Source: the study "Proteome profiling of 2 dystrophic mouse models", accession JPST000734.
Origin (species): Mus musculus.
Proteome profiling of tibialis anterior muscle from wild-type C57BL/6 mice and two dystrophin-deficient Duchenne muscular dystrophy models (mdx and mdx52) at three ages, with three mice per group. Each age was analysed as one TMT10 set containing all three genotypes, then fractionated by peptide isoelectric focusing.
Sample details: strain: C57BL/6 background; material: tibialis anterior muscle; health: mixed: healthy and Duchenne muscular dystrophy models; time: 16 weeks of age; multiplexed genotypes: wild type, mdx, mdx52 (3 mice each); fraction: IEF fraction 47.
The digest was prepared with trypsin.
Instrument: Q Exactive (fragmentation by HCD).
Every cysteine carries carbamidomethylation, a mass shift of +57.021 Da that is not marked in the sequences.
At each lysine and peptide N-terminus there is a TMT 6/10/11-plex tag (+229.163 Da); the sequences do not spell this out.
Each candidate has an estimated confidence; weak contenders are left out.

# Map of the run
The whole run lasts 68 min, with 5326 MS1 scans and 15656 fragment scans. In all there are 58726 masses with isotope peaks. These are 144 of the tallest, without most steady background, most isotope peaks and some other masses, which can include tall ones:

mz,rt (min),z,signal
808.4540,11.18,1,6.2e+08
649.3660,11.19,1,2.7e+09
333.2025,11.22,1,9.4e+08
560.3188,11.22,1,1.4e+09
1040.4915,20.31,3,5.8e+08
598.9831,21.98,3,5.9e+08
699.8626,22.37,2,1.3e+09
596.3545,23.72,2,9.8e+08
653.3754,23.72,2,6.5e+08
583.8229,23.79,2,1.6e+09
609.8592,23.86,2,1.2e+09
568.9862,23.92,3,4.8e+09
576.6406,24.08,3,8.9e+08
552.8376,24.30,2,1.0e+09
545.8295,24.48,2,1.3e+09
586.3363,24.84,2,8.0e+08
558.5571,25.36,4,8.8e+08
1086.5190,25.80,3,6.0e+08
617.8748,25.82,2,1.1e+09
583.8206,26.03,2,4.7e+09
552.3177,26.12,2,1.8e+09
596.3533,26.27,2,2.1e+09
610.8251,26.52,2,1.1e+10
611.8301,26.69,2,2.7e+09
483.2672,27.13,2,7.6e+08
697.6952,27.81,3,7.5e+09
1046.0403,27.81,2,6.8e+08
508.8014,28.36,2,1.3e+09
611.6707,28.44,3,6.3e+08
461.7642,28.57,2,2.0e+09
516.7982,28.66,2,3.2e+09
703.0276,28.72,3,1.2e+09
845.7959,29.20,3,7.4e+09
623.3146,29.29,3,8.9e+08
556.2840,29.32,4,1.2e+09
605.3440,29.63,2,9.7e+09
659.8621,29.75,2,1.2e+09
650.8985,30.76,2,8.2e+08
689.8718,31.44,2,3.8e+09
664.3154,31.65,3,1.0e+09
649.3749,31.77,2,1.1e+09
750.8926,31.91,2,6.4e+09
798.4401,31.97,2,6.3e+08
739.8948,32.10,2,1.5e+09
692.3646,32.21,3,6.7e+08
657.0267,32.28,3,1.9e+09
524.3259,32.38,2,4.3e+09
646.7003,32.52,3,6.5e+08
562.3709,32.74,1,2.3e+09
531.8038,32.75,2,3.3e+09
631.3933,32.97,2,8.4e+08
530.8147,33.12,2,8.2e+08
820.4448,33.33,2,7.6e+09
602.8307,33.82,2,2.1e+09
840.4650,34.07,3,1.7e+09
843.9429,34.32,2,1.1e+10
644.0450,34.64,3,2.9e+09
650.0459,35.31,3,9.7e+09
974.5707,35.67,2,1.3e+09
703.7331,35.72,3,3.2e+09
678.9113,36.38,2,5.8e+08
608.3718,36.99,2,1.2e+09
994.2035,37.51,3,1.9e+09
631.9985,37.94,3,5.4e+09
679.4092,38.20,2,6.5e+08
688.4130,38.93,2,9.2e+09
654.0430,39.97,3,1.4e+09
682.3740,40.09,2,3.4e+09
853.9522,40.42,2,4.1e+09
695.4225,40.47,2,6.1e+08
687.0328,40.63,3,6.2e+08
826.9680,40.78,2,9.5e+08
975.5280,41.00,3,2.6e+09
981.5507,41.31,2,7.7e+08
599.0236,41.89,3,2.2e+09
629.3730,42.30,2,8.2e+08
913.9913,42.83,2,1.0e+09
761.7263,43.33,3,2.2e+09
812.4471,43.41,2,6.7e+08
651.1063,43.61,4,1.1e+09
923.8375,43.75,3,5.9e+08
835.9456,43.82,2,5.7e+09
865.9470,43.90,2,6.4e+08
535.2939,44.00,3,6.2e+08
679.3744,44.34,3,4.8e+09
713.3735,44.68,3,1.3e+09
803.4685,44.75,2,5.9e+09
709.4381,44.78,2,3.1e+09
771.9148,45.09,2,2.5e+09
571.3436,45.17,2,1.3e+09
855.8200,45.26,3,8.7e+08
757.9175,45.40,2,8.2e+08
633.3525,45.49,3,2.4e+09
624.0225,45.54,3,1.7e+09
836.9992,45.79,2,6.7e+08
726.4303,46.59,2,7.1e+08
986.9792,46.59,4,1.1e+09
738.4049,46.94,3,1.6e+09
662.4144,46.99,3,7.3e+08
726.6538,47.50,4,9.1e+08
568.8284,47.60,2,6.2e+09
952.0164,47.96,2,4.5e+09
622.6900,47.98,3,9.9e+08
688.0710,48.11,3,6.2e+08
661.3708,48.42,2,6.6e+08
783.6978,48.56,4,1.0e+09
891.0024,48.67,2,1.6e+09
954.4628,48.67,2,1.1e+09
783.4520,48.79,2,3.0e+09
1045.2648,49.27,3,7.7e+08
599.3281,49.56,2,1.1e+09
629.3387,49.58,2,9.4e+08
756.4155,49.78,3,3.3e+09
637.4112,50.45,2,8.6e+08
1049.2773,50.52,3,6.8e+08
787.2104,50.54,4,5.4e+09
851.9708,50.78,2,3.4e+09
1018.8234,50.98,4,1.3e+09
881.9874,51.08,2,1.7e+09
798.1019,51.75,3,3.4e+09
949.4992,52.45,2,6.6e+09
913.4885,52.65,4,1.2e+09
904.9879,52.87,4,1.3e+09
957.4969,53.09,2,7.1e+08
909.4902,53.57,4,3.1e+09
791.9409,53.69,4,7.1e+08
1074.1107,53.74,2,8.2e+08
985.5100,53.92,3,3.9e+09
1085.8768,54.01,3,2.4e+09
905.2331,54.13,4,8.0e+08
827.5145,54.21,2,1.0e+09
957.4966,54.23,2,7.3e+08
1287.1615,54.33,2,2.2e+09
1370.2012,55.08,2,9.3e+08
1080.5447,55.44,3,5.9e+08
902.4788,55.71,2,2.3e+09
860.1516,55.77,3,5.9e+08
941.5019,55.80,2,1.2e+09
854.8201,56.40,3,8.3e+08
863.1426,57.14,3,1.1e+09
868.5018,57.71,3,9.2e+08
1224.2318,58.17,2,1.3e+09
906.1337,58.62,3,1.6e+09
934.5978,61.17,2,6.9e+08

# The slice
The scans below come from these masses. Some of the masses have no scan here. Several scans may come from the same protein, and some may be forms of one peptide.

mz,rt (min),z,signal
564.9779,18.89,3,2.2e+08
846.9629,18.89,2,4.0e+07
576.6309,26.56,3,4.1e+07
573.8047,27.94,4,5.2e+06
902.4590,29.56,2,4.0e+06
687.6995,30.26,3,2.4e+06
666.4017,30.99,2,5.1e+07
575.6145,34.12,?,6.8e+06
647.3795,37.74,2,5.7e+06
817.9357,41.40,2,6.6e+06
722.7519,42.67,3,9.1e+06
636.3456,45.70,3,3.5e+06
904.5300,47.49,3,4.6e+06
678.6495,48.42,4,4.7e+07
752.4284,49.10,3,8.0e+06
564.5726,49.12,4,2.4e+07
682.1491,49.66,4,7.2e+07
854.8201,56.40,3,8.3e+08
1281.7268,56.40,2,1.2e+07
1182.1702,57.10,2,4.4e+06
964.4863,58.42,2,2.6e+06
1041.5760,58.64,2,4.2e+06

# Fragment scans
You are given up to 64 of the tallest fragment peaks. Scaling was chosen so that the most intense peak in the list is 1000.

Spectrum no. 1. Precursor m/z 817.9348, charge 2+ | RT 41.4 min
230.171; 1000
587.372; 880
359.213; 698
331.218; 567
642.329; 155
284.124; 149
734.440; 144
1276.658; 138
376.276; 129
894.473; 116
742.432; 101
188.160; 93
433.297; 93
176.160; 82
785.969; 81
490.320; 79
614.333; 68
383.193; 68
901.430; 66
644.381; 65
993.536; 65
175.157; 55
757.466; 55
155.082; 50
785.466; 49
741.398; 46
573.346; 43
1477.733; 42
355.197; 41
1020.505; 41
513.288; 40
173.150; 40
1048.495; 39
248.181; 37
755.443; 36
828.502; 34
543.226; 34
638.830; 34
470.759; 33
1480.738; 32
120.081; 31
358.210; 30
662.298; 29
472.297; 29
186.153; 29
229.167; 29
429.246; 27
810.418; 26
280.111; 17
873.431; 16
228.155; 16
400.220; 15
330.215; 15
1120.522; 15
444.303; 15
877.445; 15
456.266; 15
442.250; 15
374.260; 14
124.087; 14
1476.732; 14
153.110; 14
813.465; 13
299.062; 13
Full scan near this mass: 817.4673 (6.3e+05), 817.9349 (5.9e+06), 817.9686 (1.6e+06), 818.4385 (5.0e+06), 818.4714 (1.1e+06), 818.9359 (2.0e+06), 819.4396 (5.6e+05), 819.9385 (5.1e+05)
Fragment matches: 376.276 y(1) | 433.297 y(2) | 490.320 y(3) | 587.372 y(4) | 734.440 y(5) | 894.473 y(6) | 993.536 y(7) | 1276.658 y(10) | 638.830 y(10)++ | 359.213 b(1) | 456.266 b(2) | 513.288 b(3) | 642.329 b(4) | 741.398 b(5) | 901.430 b(6) | 1048.495 b(7) | 877.445 y(6)-NH3 | 331.218 a(1) | 614.333 a(4) | 873.431 a(6) | 1020.505 a(7) | 155.082 int(PG) | 284.124 int(PGE) | 383.193 int(PGEV) | 543.226 int(PGEVC) | 120.081 immonium F | 230.171 whole tag
Assignment: EPGEVCFPGGK
Chance of being right: 99%
Runners-up: -

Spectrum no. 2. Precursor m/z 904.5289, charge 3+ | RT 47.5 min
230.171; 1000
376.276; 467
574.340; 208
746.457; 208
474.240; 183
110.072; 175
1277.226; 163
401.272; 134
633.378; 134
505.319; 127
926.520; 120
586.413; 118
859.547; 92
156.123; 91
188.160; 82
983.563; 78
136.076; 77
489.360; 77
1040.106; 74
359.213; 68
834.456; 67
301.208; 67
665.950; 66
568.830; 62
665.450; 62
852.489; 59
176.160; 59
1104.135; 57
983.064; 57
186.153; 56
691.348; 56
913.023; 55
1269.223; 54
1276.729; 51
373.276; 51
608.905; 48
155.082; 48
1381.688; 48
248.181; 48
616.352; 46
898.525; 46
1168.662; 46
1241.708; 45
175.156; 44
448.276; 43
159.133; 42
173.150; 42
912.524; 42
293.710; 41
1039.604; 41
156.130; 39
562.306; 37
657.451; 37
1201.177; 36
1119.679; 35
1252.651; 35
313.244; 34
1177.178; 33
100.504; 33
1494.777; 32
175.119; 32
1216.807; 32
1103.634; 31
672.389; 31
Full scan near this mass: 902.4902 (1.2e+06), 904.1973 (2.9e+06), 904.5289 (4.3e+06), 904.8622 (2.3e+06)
Fragment matches: 376.276 y(1) | 505.319 y(2) | 1177.178 y(13)++ | 359.213 b(1) | 474.240 b(2) | 562.306 b(5)++ | 1252.651 b(6) | 1381.688 b(7) | 691.348 b(7)++ | 1494.777 b(8) | 926.520 b(9)++ | 983.064 b(10)++ | 1039.604 b(11)++ | 1104.135 b(12)++ | 616.352 y(3)-H2O | 898.525 parent-H2O+++ | 136.076 immonium Y | 230.171 whole tag | 983.563 b(10)++ 13C | 1040.106 b(11)++ 13C
Assignment: EDKYEEEIKLLEEK
Chance of being right: 90%
Runners-up: -

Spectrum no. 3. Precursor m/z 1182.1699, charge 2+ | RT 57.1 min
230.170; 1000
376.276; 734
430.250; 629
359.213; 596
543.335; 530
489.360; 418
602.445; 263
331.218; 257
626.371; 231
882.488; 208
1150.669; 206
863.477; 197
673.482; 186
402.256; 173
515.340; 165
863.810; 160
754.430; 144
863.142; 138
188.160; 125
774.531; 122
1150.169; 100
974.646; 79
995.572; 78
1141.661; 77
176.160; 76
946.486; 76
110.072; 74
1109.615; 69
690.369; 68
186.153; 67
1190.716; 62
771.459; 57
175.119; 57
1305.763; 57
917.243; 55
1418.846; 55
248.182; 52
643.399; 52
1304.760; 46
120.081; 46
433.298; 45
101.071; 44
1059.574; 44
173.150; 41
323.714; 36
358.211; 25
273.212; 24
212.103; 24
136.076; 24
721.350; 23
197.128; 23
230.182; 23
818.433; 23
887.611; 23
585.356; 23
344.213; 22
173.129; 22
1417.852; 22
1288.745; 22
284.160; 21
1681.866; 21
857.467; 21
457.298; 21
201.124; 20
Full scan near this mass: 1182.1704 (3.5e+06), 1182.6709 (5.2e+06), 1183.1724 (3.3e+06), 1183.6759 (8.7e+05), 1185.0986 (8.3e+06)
Fragment matches: 376.276 y(1) | 489.360 y(2) | 602.445 y(3) | 673.482 y(4) | 774.531 y(5) | 887.611 y(6) | 974.646 y(7) | 1190.716 y(9) | 1304.760 y(10) | 1417.852 y(11) | 359.213 b(1) | 430.250 b(2) | 543.335 b(3) | 690.369 b(4) | 818.433 b(5) | 946.486 b(6) | 1059.574 b(7) | 626.371 b(4)-CH4SO | 754.430 b(5)-CH4SO | 882.488 b(6)-CH4SO | 995.572 b(7)-CH4SO | 1109.615 b(8)-CH4SO | 331.218 a(1) | 402.256 a(2) | 515.340 a(3) | 1150.169 parent-CH4SO++ | 173.129 int(SL-CO) | 201.124 int(SL) | 101.071 immonium Q | 230.170 whole tag | 1150.669 parent-CH4SO++ 13C | 1305.763 y(10) 13C
Assignment: EALM[+15.9949]QQLNSESLTALLK
Chance of being right: 99%
Runners-up: -

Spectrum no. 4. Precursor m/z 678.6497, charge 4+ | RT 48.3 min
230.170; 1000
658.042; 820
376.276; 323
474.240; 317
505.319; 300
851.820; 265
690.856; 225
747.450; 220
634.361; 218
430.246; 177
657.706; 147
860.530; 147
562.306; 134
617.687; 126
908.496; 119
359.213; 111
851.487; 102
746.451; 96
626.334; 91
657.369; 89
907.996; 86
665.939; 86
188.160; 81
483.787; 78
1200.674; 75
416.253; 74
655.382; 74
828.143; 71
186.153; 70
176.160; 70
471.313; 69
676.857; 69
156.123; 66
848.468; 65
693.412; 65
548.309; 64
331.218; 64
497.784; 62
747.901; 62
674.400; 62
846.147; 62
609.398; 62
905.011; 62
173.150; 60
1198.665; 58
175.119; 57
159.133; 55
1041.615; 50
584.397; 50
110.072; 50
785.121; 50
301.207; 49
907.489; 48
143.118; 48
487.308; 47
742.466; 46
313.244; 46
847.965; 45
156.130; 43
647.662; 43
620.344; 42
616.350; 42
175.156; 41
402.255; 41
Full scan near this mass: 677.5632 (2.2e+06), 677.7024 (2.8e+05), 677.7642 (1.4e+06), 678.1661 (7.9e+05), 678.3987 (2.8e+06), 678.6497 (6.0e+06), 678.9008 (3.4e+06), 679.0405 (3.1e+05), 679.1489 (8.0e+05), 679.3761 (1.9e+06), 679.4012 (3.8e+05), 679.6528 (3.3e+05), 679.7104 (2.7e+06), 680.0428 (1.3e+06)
The same neutral mass as scan 2, in a different charge state. Recurring here: scan 2's b(1), b(2), b(5)++, y(1) and y(2).
Fragment matches: 376.276 y(1) | 505.319 y(2) | 634.361 y(3) | 747.450 y(4) | 860.530 y(5) | 609.398 y(6)++ | 665.939 y(7)++ | 487.308 y(8)+++ | 785.121 y(13)+++ | 359.213 b(1) | 474.240 b(2) | 416.253 b(3)++ | 497.784 b(4)++ | 562.306 b(5)++ | 693.412 b(11)+++ | 616.350 y(3)-H2O | 331.218 a(1) | 230.170 whole tag
Assignment: EDKYEEEIKLLEEK
Chance of being right: 90%
Runners-up: -

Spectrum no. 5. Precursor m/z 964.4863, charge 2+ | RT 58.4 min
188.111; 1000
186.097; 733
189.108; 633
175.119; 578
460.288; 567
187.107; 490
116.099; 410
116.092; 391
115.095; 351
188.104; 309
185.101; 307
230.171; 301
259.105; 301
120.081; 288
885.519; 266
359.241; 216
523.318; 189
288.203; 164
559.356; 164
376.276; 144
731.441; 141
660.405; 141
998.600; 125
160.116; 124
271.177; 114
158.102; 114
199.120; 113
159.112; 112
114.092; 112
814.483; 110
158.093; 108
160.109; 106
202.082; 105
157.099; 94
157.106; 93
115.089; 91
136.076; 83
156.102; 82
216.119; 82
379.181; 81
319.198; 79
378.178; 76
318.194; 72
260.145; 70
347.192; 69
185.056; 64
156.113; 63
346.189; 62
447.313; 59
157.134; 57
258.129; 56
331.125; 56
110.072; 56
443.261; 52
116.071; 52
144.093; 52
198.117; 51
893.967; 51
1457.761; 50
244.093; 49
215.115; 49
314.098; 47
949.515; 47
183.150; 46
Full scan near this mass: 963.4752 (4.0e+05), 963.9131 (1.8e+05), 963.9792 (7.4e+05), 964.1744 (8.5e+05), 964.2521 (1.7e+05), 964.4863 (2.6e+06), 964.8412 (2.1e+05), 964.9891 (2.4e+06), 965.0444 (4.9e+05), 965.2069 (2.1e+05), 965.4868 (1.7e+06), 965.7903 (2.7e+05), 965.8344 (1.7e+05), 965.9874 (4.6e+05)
Fragment matches: nothing assigned
Assignment: no confident match

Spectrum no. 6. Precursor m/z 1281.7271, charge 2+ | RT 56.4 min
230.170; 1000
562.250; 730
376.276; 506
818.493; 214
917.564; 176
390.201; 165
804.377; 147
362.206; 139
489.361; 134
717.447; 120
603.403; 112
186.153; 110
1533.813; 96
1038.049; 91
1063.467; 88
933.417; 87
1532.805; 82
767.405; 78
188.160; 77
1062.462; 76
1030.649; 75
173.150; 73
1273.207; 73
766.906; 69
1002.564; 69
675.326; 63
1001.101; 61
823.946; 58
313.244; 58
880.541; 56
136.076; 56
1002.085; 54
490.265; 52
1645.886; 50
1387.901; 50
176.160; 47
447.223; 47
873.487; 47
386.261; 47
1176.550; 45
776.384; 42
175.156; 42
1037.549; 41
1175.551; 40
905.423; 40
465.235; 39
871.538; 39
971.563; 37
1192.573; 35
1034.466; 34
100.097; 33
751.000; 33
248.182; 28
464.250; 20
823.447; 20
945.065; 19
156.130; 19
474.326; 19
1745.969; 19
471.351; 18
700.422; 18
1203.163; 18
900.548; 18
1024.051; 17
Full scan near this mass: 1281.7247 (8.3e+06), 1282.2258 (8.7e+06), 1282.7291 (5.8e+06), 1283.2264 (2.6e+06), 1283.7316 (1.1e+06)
Fragment matches: 376.276 y(1) | 489.361 y(2) | 603.403 y(3) | 717.447 y(4) | 818.493 y(5) | 917.564 y(6) | 1030.649 y(7) | 1387.901 y(8) | 751.000 y(9)++ | 1001.101 y(13)++ | 390.201 b(1) | 447.223 b(2) | 562.250 b(3) | 804.377 b(5) | 933.417 b(6) | 1062.462 b(7) | 1175.551 b(8) | 1532.805 b(9) | 766.906 b(9)++ | 1645.886 b(10) | 823.447 b(10)++ | 1037.549 b(14)++ | 471.351 y(2)-H2O | 700.422 y(4)-NH3 | 362.206 a(1) | 776.384 a(5) | 905.423 a(6) | 1034.466 a(7) | 1273.207 parent-NH3++ | 230.170 whole tag | 767.405 b(9)++ 13C | 1038.049 b(14)++ 13C | 1063.467 b(7) 13C | 1176.550 b(8) 13C | 1533.813 b(9) 13C
Assignment: CGDLEEELKIVTNNLK
Chance of being right: 99%
Runners-up: -

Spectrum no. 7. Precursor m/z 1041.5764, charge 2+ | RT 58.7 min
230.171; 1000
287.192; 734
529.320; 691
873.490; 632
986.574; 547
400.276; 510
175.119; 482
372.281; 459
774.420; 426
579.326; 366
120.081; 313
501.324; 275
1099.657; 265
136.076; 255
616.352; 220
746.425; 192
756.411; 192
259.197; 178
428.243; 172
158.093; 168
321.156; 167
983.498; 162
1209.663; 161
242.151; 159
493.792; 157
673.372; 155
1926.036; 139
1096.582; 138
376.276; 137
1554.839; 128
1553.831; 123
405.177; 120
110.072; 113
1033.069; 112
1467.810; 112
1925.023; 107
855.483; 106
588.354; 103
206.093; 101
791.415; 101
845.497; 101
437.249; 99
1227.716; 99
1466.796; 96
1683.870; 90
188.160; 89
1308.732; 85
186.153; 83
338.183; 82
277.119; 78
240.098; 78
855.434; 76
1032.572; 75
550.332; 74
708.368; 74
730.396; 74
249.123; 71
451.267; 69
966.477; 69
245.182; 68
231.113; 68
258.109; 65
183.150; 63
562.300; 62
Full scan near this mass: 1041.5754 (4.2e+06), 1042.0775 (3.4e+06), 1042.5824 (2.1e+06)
Fragment matches: 175.119 y(1) | 338.183 y(2) | 451.267 y(3) | 579.326 y(4) | 708.368 y(5) | 855.434 y(6) | 983.498 y(7) | 1096.582 y(8) | 1209.663 y(9) | 1308.732 y(10) | 1466.796 y(12) | 1553.831 y(13) | 287.192 b(1) | 400.276 b(2) | 529.320 b(3) | 616.352 b(4) | 673.372 b(5) | 774.420 b(6) | 873.490 b(7) | 986.574 b(8) | 1099.657 b(9) | 1227.716 b(10) | 158.093 y(1)-NH3 | 321.156 y(2)-NH3 | 562.300 y(4)-NH3 | 966.477 y(7)-NH3 | 756.411 b(6)-H2O | 855.483 b(7)-H2O | 259.197 a(1) | 372.281 a(2) | 501.324 a(3) | 588.354 a(4) | 746.425 a(6) | 845.497 a(7) | 1032.572 parent-H2O++ | 1033.069 parent-NH3++ | 240.098 int(EQ-H2O) | 242.151 int(IQ) | 249.123 int(FE-CO) | 258.109 int(EQ) | 277.119 int(FE) | 405.177 int(QFE) | 120.081 immonium F | 136.076 immonium Y | 230.171 whole tag | 1467.810 y(12) 13C | 1554.839 y(13) 13C
Assignment: GLESGTVLIQFEQLYR
Chance of being right: 99%
Runners-up: -

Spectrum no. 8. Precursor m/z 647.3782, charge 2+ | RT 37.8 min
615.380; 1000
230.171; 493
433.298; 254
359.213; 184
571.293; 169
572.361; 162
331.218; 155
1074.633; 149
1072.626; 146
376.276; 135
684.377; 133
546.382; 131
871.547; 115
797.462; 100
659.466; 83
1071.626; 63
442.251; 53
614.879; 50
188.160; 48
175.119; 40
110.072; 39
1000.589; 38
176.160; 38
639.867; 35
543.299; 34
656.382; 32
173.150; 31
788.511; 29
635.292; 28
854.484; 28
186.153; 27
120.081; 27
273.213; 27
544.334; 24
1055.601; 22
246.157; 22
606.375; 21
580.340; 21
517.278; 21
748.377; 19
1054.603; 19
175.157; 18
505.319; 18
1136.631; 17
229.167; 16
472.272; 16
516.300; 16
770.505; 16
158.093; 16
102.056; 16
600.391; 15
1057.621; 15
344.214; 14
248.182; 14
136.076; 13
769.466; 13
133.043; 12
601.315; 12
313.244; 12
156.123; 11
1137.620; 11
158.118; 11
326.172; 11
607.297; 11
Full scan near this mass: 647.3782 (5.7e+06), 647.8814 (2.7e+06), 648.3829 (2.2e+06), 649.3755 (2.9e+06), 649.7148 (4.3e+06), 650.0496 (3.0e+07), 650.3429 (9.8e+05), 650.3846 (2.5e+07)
Fragment matches: 376.276 y(1) | 433.298 y(2) | 546.382 y(3) | 659.466 y(4) | 788.511 y(5) | 359.213 b(1) | 635.292 b(3) | 748.377 b(4) | 770.505 y(5)-H2O | 871.547 y(6)-CH4SO | 442.251 b(2)-CH4SO | 571.293 b(3)-CH4SO | 684.377 b(4)-CH4SO | 797.462 b(5)-CH4SO | 854.484 b(6)-CH4SO | 331.218 a(1) | 607.297 a(3) | 615.380 parent-CH4SO++ | 102.056 immonium E | 230.171 whole tag
Assignment: EM[+15.9949]ELLGK
Chance of being right: 99%
Runners-up: -

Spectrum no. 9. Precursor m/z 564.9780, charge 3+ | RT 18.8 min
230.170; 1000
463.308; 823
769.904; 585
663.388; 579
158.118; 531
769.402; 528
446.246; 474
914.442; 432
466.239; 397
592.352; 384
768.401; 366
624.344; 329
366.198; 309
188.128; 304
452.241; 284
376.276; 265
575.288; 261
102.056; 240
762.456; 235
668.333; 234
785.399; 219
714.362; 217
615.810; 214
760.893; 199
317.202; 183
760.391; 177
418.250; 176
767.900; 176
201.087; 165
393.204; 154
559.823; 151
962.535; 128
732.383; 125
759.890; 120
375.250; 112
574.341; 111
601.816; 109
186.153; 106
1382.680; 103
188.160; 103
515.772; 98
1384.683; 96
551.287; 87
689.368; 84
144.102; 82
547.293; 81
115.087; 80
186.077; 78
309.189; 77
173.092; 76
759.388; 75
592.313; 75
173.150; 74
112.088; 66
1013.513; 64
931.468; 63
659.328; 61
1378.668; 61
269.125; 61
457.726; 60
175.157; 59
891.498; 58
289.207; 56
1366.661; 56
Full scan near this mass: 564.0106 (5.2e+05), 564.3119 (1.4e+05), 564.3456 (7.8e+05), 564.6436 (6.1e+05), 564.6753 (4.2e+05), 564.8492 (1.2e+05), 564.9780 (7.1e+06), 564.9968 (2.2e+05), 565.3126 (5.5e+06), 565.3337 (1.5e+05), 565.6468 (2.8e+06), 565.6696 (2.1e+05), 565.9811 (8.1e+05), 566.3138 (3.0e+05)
Fragment matches: 376.276 y(1) | 463.308 y(2) | 592.352 y(3) | 663.388 y(4) | 762.456 y(5) | 891.498 y(6) | 962.535 y(7) | 559.823 y(8)++ | 624.344 y(9)++ | 317.202 b(1) | 446.246 b(2) | 575.288 b(3) | 366.198 b(4)++ | 931.468 b(6) | 466.239 b(6)++ | 515.772 b(7)++ | 551.287 b(8)++ | 615.810 b(9)++ | 659.328 b(10)++ | 574.341 y(3)-H2O | 714.362 b(4)-NH3 | 785.399 b(5)-NH3 | 393.204 b(5)-NH3++ | 914.442 b(6)-NH3 | 457.726 b(6)-NH3++ | 1013.513 b(7)-NH3 | 289.207 a(1) | 418.250 a(2) | 547.293 a(3) | 173.092 int(AE-CO) | 201.087 int(AE) | 102.056 immonium E | 112.088 immonium R-NH3 | 230.170 whole tag
Assignment: SEERAEVAESK
Chance of being right: 99%
Runners-up: -

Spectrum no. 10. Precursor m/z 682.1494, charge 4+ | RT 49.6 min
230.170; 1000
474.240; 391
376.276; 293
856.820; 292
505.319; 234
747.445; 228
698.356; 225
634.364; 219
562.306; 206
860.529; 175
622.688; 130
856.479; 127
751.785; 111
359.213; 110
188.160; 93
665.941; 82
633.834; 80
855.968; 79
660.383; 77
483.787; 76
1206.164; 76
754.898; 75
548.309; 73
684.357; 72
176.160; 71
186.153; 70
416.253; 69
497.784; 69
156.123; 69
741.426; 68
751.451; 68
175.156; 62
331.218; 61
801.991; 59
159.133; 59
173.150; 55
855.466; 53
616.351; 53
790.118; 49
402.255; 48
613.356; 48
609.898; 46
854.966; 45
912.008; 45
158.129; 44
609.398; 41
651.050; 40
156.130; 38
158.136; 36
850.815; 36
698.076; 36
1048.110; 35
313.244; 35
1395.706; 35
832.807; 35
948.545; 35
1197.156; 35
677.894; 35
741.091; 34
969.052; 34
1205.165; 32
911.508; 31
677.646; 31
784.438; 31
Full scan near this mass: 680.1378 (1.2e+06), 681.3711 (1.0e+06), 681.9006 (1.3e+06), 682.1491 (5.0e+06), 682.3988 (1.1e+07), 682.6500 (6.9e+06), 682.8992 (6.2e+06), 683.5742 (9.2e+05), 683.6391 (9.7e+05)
Against scan 4, this peptide measures about 14.00 Da heavier. Shared peaks include that scan's b(5)++, y(1), y(2), y(3), y(4), y(5), y(6)++ and y(7)++. Shifted by that mass, divided by the ion's charge: that scan's b(11)+++ to 698.076.
Fragment matches: 376.276 y(1) | 505.319 y(2) | 634.364 y(3) | 747.445 y(4) | 860.529 y(5) | 609.398 y(6)++ | 665.941 y(7)++ | 801.991 y(9)++ | 751.451 y(12)+++ | 359.213 b(1) | 474.240 b(2) | 416.253 b(3)++ | 497.784 b(4)++ | 562.306 b(5)++ | 633.834 b(6)++ | 1395.706 b(7) | 698.356 b(7)++ | 754.898 b(8)++ | 622.688 b(9)+++ | 660.383 b(10)+++ | 698.076 b(11)+++ | 741.091 b(12)+++ | 616.351 y(3)-H2O | 331.218 a(1) | 677.646 parent-H2O++++ | 677.894 parent-NH3++++ | 230.170 whole tag | 609.898 y(6)++ 13C | 741.426 b(12)+++ 13C | 751.785 y(12)+++ 13C
Assignment: EDKYEE[+14.0157]EIKLLEEK
Chance of being right: 80%
Runners-up: EDKYEEE[+14.0157]IKLLEEK 5%

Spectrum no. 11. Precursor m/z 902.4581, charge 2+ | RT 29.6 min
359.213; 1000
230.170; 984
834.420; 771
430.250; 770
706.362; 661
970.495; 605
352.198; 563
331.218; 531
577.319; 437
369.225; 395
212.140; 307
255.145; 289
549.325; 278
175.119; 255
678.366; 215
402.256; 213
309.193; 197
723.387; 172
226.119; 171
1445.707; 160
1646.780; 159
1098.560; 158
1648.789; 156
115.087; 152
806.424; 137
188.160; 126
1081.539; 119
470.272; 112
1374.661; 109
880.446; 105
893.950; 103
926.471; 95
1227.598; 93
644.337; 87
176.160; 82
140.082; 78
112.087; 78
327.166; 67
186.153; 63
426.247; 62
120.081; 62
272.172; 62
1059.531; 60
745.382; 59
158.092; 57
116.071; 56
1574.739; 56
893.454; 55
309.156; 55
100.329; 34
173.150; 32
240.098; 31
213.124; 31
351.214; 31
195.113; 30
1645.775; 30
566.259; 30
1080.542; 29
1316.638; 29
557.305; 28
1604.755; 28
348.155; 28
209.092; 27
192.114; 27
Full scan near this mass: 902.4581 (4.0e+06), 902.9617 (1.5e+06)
Fragment matches: 175.119 y(1) | 272.172 y(2) | 369.225 y(3) | 470.272 y(4) | 557.305 y(5) | 644.337 y(6) | 745.382 y(7) | 970.495 y(9) | 1098.560 y(10) | 1227.598 y(11) | 1374.661 y(12) | 1445.707 y(13) | 359.213 b(1) | 430.250 b(2) | 577.319 b(3) | 706.362 b(4) | 834.420 b(5) | 1059.531 b(7) | 158.092 y(1)-NH3 | 255.145 y(2)-NH3 | 351.214 y(3)-H2O | 352.198 y(3)-NH3 | 1080.542 y(10)-H2O | 1316.638 b(10)-H2O | 331.218 a(1) | 402.256 a(2) | 549.325 a(3) | 678.366 a(4) | 806.424 a(5) | 893.454 parent-H2O++ | 893.950 parent-NH3++ | 195.113 int(PP) | 226.119 int(QP) | 309.156 int(PQT-H2O) | 327.166 int(PQT) | 348.155 int(AFE) | 112.087 immonium R-NH3 | 120.081 immonium F | 230.170 whole tag
Assignment: EAFEQPQTSSTPPR
Chance of being right: 99%
Runners-up: -

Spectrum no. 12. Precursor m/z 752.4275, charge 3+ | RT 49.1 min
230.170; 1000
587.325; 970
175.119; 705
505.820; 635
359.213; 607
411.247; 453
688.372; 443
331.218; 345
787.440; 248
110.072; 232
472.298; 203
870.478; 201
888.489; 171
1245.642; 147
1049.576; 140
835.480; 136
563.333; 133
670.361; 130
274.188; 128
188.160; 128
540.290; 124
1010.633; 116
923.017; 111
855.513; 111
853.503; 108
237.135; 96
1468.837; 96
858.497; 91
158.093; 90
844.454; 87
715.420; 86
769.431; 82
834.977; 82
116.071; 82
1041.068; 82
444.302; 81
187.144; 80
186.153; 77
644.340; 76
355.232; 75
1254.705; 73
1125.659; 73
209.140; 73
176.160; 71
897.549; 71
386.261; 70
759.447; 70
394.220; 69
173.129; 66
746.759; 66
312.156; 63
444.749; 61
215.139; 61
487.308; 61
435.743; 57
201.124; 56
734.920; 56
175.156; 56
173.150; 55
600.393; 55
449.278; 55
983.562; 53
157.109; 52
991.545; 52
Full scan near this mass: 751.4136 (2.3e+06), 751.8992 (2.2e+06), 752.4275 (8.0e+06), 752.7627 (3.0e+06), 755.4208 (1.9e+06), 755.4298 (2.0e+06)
Fragment matches: 175.119 y(1) | 274.188 y(2) | 411.247 y(3) | 540.290 y(4) | 897.549 y(5) | 449.278 y(5)++ | 1010.633 y(6) | 505.820 y(6)++ | 1125.659 y(7) | 563.333 y(7)++ | 1254.705 y(8) | 1468.837 y(10) | 734.920 y(10)++ | 834.977 y(12)++ | 359.213 b(1) | 472.298 b(2) | 587.325 b(3) | 688.372 b(4) | 787.440 b(5) | 888.489 b(6) | 1245.642 b(9) | 858.497 b(11)++ | 923.017 b(12)++ | 991.545 b(13)++ | 157.109 y(1)-H2O | 158.093 y(1)-NH3 | 394.220 y(3)-NH3 | 670.361 b(4)-H2O | 769.431 b(5)-H2O | 870.478 b(6)-H2O | 983.562 b(7)-H2O | 331.218 a(1) | 444.302 a(2) | 759.447 a(5) | 746.759 parent-NH3+++ | 173.129 int(TV-CO) | 187.144 int(TL-CO) | 201.124 int(TV) | 209.140 int(HV-CO) | 215.139 int(TL) | 237.135 int(HV) | 487.308 int(KE) | 600.393 int(IKE) | 715.420 int(EDIK) | 110.072 immonium H | 230.170 whole tag | 835.480 y(12)++ 13C
Assignment: ELDTVTLEDIKEHVR
Chance of being right: 99%
Runners-up: -

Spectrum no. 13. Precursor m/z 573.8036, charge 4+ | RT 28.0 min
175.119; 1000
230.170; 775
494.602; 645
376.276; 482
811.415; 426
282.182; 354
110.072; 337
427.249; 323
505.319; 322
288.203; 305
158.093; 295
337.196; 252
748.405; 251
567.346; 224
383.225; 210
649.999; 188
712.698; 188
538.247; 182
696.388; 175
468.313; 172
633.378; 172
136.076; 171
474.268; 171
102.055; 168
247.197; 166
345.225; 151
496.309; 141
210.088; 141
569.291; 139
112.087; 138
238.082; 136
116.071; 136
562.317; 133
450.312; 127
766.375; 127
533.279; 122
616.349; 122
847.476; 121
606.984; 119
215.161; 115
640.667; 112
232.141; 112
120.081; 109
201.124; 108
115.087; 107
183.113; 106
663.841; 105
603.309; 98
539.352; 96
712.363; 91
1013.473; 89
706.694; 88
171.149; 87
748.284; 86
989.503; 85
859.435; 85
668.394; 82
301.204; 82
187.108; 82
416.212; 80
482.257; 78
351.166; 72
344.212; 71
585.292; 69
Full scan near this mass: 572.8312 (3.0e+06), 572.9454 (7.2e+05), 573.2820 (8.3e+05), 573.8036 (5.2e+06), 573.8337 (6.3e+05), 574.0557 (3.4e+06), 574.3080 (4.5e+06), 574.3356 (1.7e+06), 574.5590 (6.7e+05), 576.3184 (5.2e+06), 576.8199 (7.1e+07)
Fragment matches: 175.119 y(1) | 345.225 y(3) | 474.268 y(4) | 603.309 y(5) | 766.375 y(6) | 562.317 y(7)++ | 427.249 y(8)+++ | 494.602 y(10)+++ | 383.225 b(1) | 496.309 b(2) | 567.346 b(3) | 696.388 b(4) | 811.415 b(5) | 1013.473 b(7) | 585.292 b(8)++ | 606.984 b(11)+++ | 649.999 b(12)+++ | 158.093 y(1)-NH3 | 468.313 a(2) | 539.352 a(3) | 668.394 a(4) | 102.055 immonium E | 110.072 immonium H | 112.087 immonium R-NH3 | 136.076 immonium Y | 230.170 whole tag
Assignment: H[+15.9949]IAEDSDRKYEEVAR
Chance of being right: 90%
Runners-up: -

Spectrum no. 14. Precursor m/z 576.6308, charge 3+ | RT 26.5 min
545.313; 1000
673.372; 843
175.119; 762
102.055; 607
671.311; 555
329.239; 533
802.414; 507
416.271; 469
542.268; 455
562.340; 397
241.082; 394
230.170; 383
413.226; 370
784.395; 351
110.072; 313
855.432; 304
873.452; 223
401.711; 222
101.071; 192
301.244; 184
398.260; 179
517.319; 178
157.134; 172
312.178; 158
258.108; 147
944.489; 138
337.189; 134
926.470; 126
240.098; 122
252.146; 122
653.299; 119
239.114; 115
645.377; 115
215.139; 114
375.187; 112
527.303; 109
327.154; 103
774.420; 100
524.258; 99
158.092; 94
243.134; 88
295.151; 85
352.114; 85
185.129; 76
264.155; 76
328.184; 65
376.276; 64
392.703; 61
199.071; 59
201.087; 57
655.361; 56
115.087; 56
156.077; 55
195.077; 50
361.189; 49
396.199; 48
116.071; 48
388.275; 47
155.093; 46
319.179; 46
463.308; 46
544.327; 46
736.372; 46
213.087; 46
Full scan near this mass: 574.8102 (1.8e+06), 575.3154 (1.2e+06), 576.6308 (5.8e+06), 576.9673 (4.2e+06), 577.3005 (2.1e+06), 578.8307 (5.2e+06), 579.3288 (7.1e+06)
Fragment matches: 175.119 y(1) | 312.178 y(2) | 413.226 y(3) | 542.268 y(4) | 671.311 y(5) | 784.395 y(6) | 392.703 y(6)++ | 855.432 y(7) | 926.470 y(8) | 329.239 b(1) | 416.271 b(2) | 545.313 b(3) | 673.372 b(4) | 802.414 b(5) | 873.452 b(6) | 944.489 b(7) | 158.092 y(1)-NH3 | 295.151 y(2)-NH3 | 396.199 y(3)-NH3 | 524.258 y(4)-H2O | 653.299 y(5)-H2O | 327.154 y(5)-H2O++ | 398.260 b(2)-H2O | 527.303 b(3)-H2O | 655.361 b(4)-H2O | 301.244 a(1) | 388.275 a(2) | 517.319 a(3) | 645.377 a(4) | 774.420 a(5) | 157.134 int(AL-CO) | 185.129 int(AL) | 201.087 int(EA) | 215.139 int(LE-CO) | 239.114 int(TH) | 240.098 int(EQ-H2O) | 243.134 int(LE) | 258.108 int(EQ) | 101.071 immonium Q | 102.055 immonium E | 110.072 immonium H | 230.170 whole tag
Assignment: VSEQEAALEETHR
Chance of being right: 99%
Runners-up: -

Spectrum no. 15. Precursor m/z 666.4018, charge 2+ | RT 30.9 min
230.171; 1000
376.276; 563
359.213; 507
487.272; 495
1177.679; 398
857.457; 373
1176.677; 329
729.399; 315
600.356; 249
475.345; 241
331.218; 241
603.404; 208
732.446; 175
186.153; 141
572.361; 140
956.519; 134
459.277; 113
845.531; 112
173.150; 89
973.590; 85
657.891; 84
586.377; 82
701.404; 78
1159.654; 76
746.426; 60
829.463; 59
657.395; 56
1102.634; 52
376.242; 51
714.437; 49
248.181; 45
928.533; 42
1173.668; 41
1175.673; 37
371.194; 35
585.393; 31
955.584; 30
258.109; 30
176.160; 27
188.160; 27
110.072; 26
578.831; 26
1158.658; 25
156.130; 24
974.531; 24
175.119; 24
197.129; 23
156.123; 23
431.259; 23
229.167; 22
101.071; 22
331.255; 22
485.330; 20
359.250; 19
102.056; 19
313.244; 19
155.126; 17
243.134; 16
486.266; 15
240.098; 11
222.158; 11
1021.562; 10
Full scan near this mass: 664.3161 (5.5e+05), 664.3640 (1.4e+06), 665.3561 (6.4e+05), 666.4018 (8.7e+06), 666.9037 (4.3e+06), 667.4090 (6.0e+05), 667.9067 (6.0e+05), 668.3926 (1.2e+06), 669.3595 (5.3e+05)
Fragment matches: 376.276 y(1) | 475.345 y(2) | 603.404 y(3) | 732.446 y(4) | 845.531 y(5) | 973.590 y(6) | 359.213 b(1) | 487.272 b(2) | 600.356 b(3) | 729.399 b(4) | 857.457 b(5) | 956.519 b(6) | 359.250 y(1)-NH3 | 585.393 y(3)-H2O | 586.377 y(3)-NH3 | 714.437 y(4)-H2O | 955.584 y(6)-H2O | 331.218 a(1) | 459.277 a(2) | 572.361 a(3) | 701.404 a(4) | 829.463 a(5) | 928.533 a(6) | 657.395 parent-H2O++ | 657.891 parent-NH3++ | 240.098 int(EQ-H2O) | 243.134 int(LE) | 258.109 int(EQ) | 371.194 int(QLE) | 101.071 immonium Q | 102.056 immonium E | 230.171 whole tag
Assignment: EQLEQVK
Chance of being right: 99%
Runners-up: -

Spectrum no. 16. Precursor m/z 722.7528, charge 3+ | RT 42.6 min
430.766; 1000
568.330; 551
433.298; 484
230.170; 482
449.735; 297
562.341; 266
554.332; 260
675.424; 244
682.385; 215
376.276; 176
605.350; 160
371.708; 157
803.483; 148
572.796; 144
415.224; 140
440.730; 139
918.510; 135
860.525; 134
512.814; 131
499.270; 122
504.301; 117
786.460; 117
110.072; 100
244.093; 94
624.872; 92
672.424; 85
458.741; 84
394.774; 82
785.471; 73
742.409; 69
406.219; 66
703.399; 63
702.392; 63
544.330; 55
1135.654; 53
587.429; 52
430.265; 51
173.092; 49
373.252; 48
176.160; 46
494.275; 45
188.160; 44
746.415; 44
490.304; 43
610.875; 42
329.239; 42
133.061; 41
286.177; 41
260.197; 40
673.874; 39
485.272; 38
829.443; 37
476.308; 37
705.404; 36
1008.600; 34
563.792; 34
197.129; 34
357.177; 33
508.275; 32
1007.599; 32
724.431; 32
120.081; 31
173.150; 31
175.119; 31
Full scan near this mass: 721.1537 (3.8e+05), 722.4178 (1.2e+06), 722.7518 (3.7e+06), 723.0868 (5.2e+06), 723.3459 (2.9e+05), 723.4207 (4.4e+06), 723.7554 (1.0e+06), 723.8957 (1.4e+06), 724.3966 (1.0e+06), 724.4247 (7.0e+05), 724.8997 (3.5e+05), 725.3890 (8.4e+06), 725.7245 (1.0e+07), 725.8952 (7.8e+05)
Fragment matches: 376.276 y(1) | 433.298 y(2) | 562.341 y(3) | 675.424 y(4) | 803.483 y(5) | 918.510 y(6) | 587.429 b(1) | 373.252 b(3)++ | 860.525 b(4) | 430.766 b(4)++ | 1007.599 b(5) | 504.301 b(5)++ | 1135.654 b(6) | 568.330 b(6)++ | 624.872 b(7)++ | 682.385 b(8)++ | 746.415 b(9)++ | 544.330 y(3)-H2O | 785.471 y(5)-H2O | 786.460 y(5)-NH3 | 673.874 b(8)-NH3++ | 244.093 int(N[+0.9840]Q) | 357.177 int(QLN[+0.9840]) | 120.081 immonium F | 230.170 whole tag | 1008.600 b(5) 13C
Assignment: KGTDFQLN[+0.9840]QLEGK
Chance of being right: 99%
Runners-up: -

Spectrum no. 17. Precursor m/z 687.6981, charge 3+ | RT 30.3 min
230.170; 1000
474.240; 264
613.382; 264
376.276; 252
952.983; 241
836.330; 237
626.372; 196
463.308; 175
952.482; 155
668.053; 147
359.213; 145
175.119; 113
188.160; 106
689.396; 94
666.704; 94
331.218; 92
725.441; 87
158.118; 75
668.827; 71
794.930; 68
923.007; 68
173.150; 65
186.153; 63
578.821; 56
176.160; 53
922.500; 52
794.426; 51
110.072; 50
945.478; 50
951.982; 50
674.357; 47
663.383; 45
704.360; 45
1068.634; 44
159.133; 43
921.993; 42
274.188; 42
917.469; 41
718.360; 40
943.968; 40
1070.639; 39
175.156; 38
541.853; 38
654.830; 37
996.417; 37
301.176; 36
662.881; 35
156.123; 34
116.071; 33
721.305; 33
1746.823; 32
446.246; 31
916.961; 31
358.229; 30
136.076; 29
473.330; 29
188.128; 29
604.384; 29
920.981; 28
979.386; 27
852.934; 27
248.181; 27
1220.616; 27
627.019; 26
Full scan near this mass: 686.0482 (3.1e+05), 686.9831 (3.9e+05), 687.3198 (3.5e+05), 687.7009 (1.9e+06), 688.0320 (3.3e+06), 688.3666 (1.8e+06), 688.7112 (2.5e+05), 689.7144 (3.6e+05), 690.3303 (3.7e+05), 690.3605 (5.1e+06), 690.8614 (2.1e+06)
Fragment matches: 376.276 y(1) | 463.308 y(2) | 626.372 y(3) | 725.441 y(4) | 541.853 y(5)++ | 613.382 y(6)++ | 794.426 y(9)++ | 359.213 b(1) | 474.240 b(2) | 721.305 b(4) | 836.330 b(5) | 979.386 b(6) | 668.827 b(7)++ | 718.360 b(8)++ | 331.218 a(1) | 446.246 a(2) | 136.076 immonium Y | 230.170 whole tag | 794.930 y(9)++ 13C
Assignment: EDCSDE[+14.0157]KVYSK
Chance of being right: 90%
Runners-up: -

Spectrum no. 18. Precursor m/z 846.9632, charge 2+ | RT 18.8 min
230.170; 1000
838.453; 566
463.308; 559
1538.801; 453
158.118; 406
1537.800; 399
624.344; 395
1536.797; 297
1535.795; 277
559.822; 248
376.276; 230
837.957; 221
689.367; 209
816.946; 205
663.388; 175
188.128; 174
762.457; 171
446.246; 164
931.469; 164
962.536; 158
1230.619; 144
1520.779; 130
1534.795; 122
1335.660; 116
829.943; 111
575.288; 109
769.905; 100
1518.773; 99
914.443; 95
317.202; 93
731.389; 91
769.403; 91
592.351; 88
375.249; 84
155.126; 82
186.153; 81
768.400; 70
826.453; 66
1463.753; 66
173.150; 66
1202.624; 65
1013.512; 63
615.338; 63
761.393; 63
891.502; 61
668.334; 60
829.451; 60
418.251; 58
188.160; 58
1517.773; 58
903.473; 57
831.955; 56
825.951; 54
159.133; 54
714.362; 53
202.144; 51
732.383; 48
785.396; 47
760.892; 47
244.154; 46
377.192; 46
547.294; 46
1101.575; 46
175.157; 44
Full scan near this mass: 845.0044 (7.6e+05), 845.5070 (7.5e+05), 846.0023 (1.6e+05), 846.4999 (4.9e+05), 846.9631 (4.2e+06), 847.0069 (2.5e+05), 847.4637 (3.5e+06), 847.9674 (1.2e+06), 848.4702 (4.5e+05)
Same neutral mass as scan 9, in a different charge state and at about the same time. Shared peaks include scan 9's y(2), y(3), y(4), y(5), y(6), y(7), y(8)++ and y(9)++.
Fragment matches: 376.276 y(1) | 463.308 y(2) | 592.351 y(3) | 663.388 y(4) | 762.457 y(5) | 891.502 y(6) | 962.536 y(7) | 559.822 y(8)++ | 624.344 y(9)++ | 317.202 b(1) | 446.246 b(2) | 575.288 b(3) | 731.389 b(4) | 931.469 b(6) | 1101.575 b(8) | 1230.619 b(9) | 615.338 y(9)-H2O++ | 714.362 b(4)-NH3 | 785.396 b(5)-NH3 | 914.443 b(6)-NH3 | 1013.512 b(7)-NH3 | 418.251 a(2) | 547.294 a(3) | 903.473 a(6) | 1202.624 a(9) | 837.957 parent-H2O++ | 838.453 parent-NH3++ | 230.170 whole tag
Assignment: SEERAEVAESK
Chance of being right: 99%
Runners-up: -

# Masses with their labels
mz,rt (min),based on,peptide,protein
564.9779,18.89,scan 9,SEERAEVAESK,Tpm2
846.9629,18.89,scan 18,SEERAEVAESK,Tpm2
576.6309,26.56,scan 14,VSEQEAALEETHR,Dmd
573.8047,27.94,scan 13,H[+15.9949]IAEDSDRKYEEVAR,Tpm2
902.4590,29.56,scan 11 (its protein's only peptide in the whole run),EAFEQPQTSSTPPR,Map2k6 (rests on one peptide)
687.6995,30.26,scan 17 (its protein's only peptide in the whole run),EDCSDE[+14.0157]KVYSK,Padi2 (rests on one peptide)
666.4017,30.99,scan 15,EQLEQVK,Dmd
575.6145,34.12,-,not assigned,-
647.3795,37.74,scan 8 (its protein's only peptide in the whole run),EM[+15.9949]ELLGK,Atg16l1 (rests on one peptide)
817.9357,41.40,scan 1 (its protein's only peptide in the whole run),EPGEVCFPGGK,Nudt7 (rests on one peptide)
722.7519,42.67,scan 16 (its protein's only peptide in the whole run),KGTDFQLN[+0.9840]QLEGK,Tf (rests on one peptide)
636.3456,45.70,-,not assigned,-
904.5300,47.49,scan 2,EDKYEEEIKLLEEK,Tpm2
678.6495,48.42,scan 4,EDKYEEEIKLLEEK,Tpm2
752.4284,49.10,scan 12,ELDTVTLEDIKEHVR,Psmd3
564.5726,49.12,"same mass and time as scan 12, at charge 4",ELDTVTLEDIKEHVR,Psmd3
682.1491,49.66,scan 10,EDKYEE[+14.0157]EIKLLEEK (site uncertain),Tpm2
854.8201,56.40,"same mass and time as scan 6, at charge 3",CGDLEEELKIVTNNLK,Tpm2
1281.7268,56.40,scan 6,CGDLEEELKIVTNNLK,Tpm2
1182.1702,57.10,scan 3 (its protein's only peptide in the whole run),EALM[+15.9949]QQLNSESLTALLK,Pex3 (rests on one peptide)
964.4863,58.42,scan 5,not assigned,-
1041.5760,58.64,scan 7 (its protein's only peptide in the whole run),GLESGTVLIQFEQLYR,Ptpn3 (rests on one peptide)

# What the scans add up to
- Scans 2, 4, 6, 9, 10, 13 and 18: 4 peptides of Tropomyosin beta chain (Tpm2, P58774). These scans cover residues 153-167, 179-205 and 218-231 of its 284 residues.
- Scans 14 and 15: 2 peptides of Dystrophin (Dmd, P11531). These scans cover residues 2248-2254 and 2670-2682 of its 3678 residues.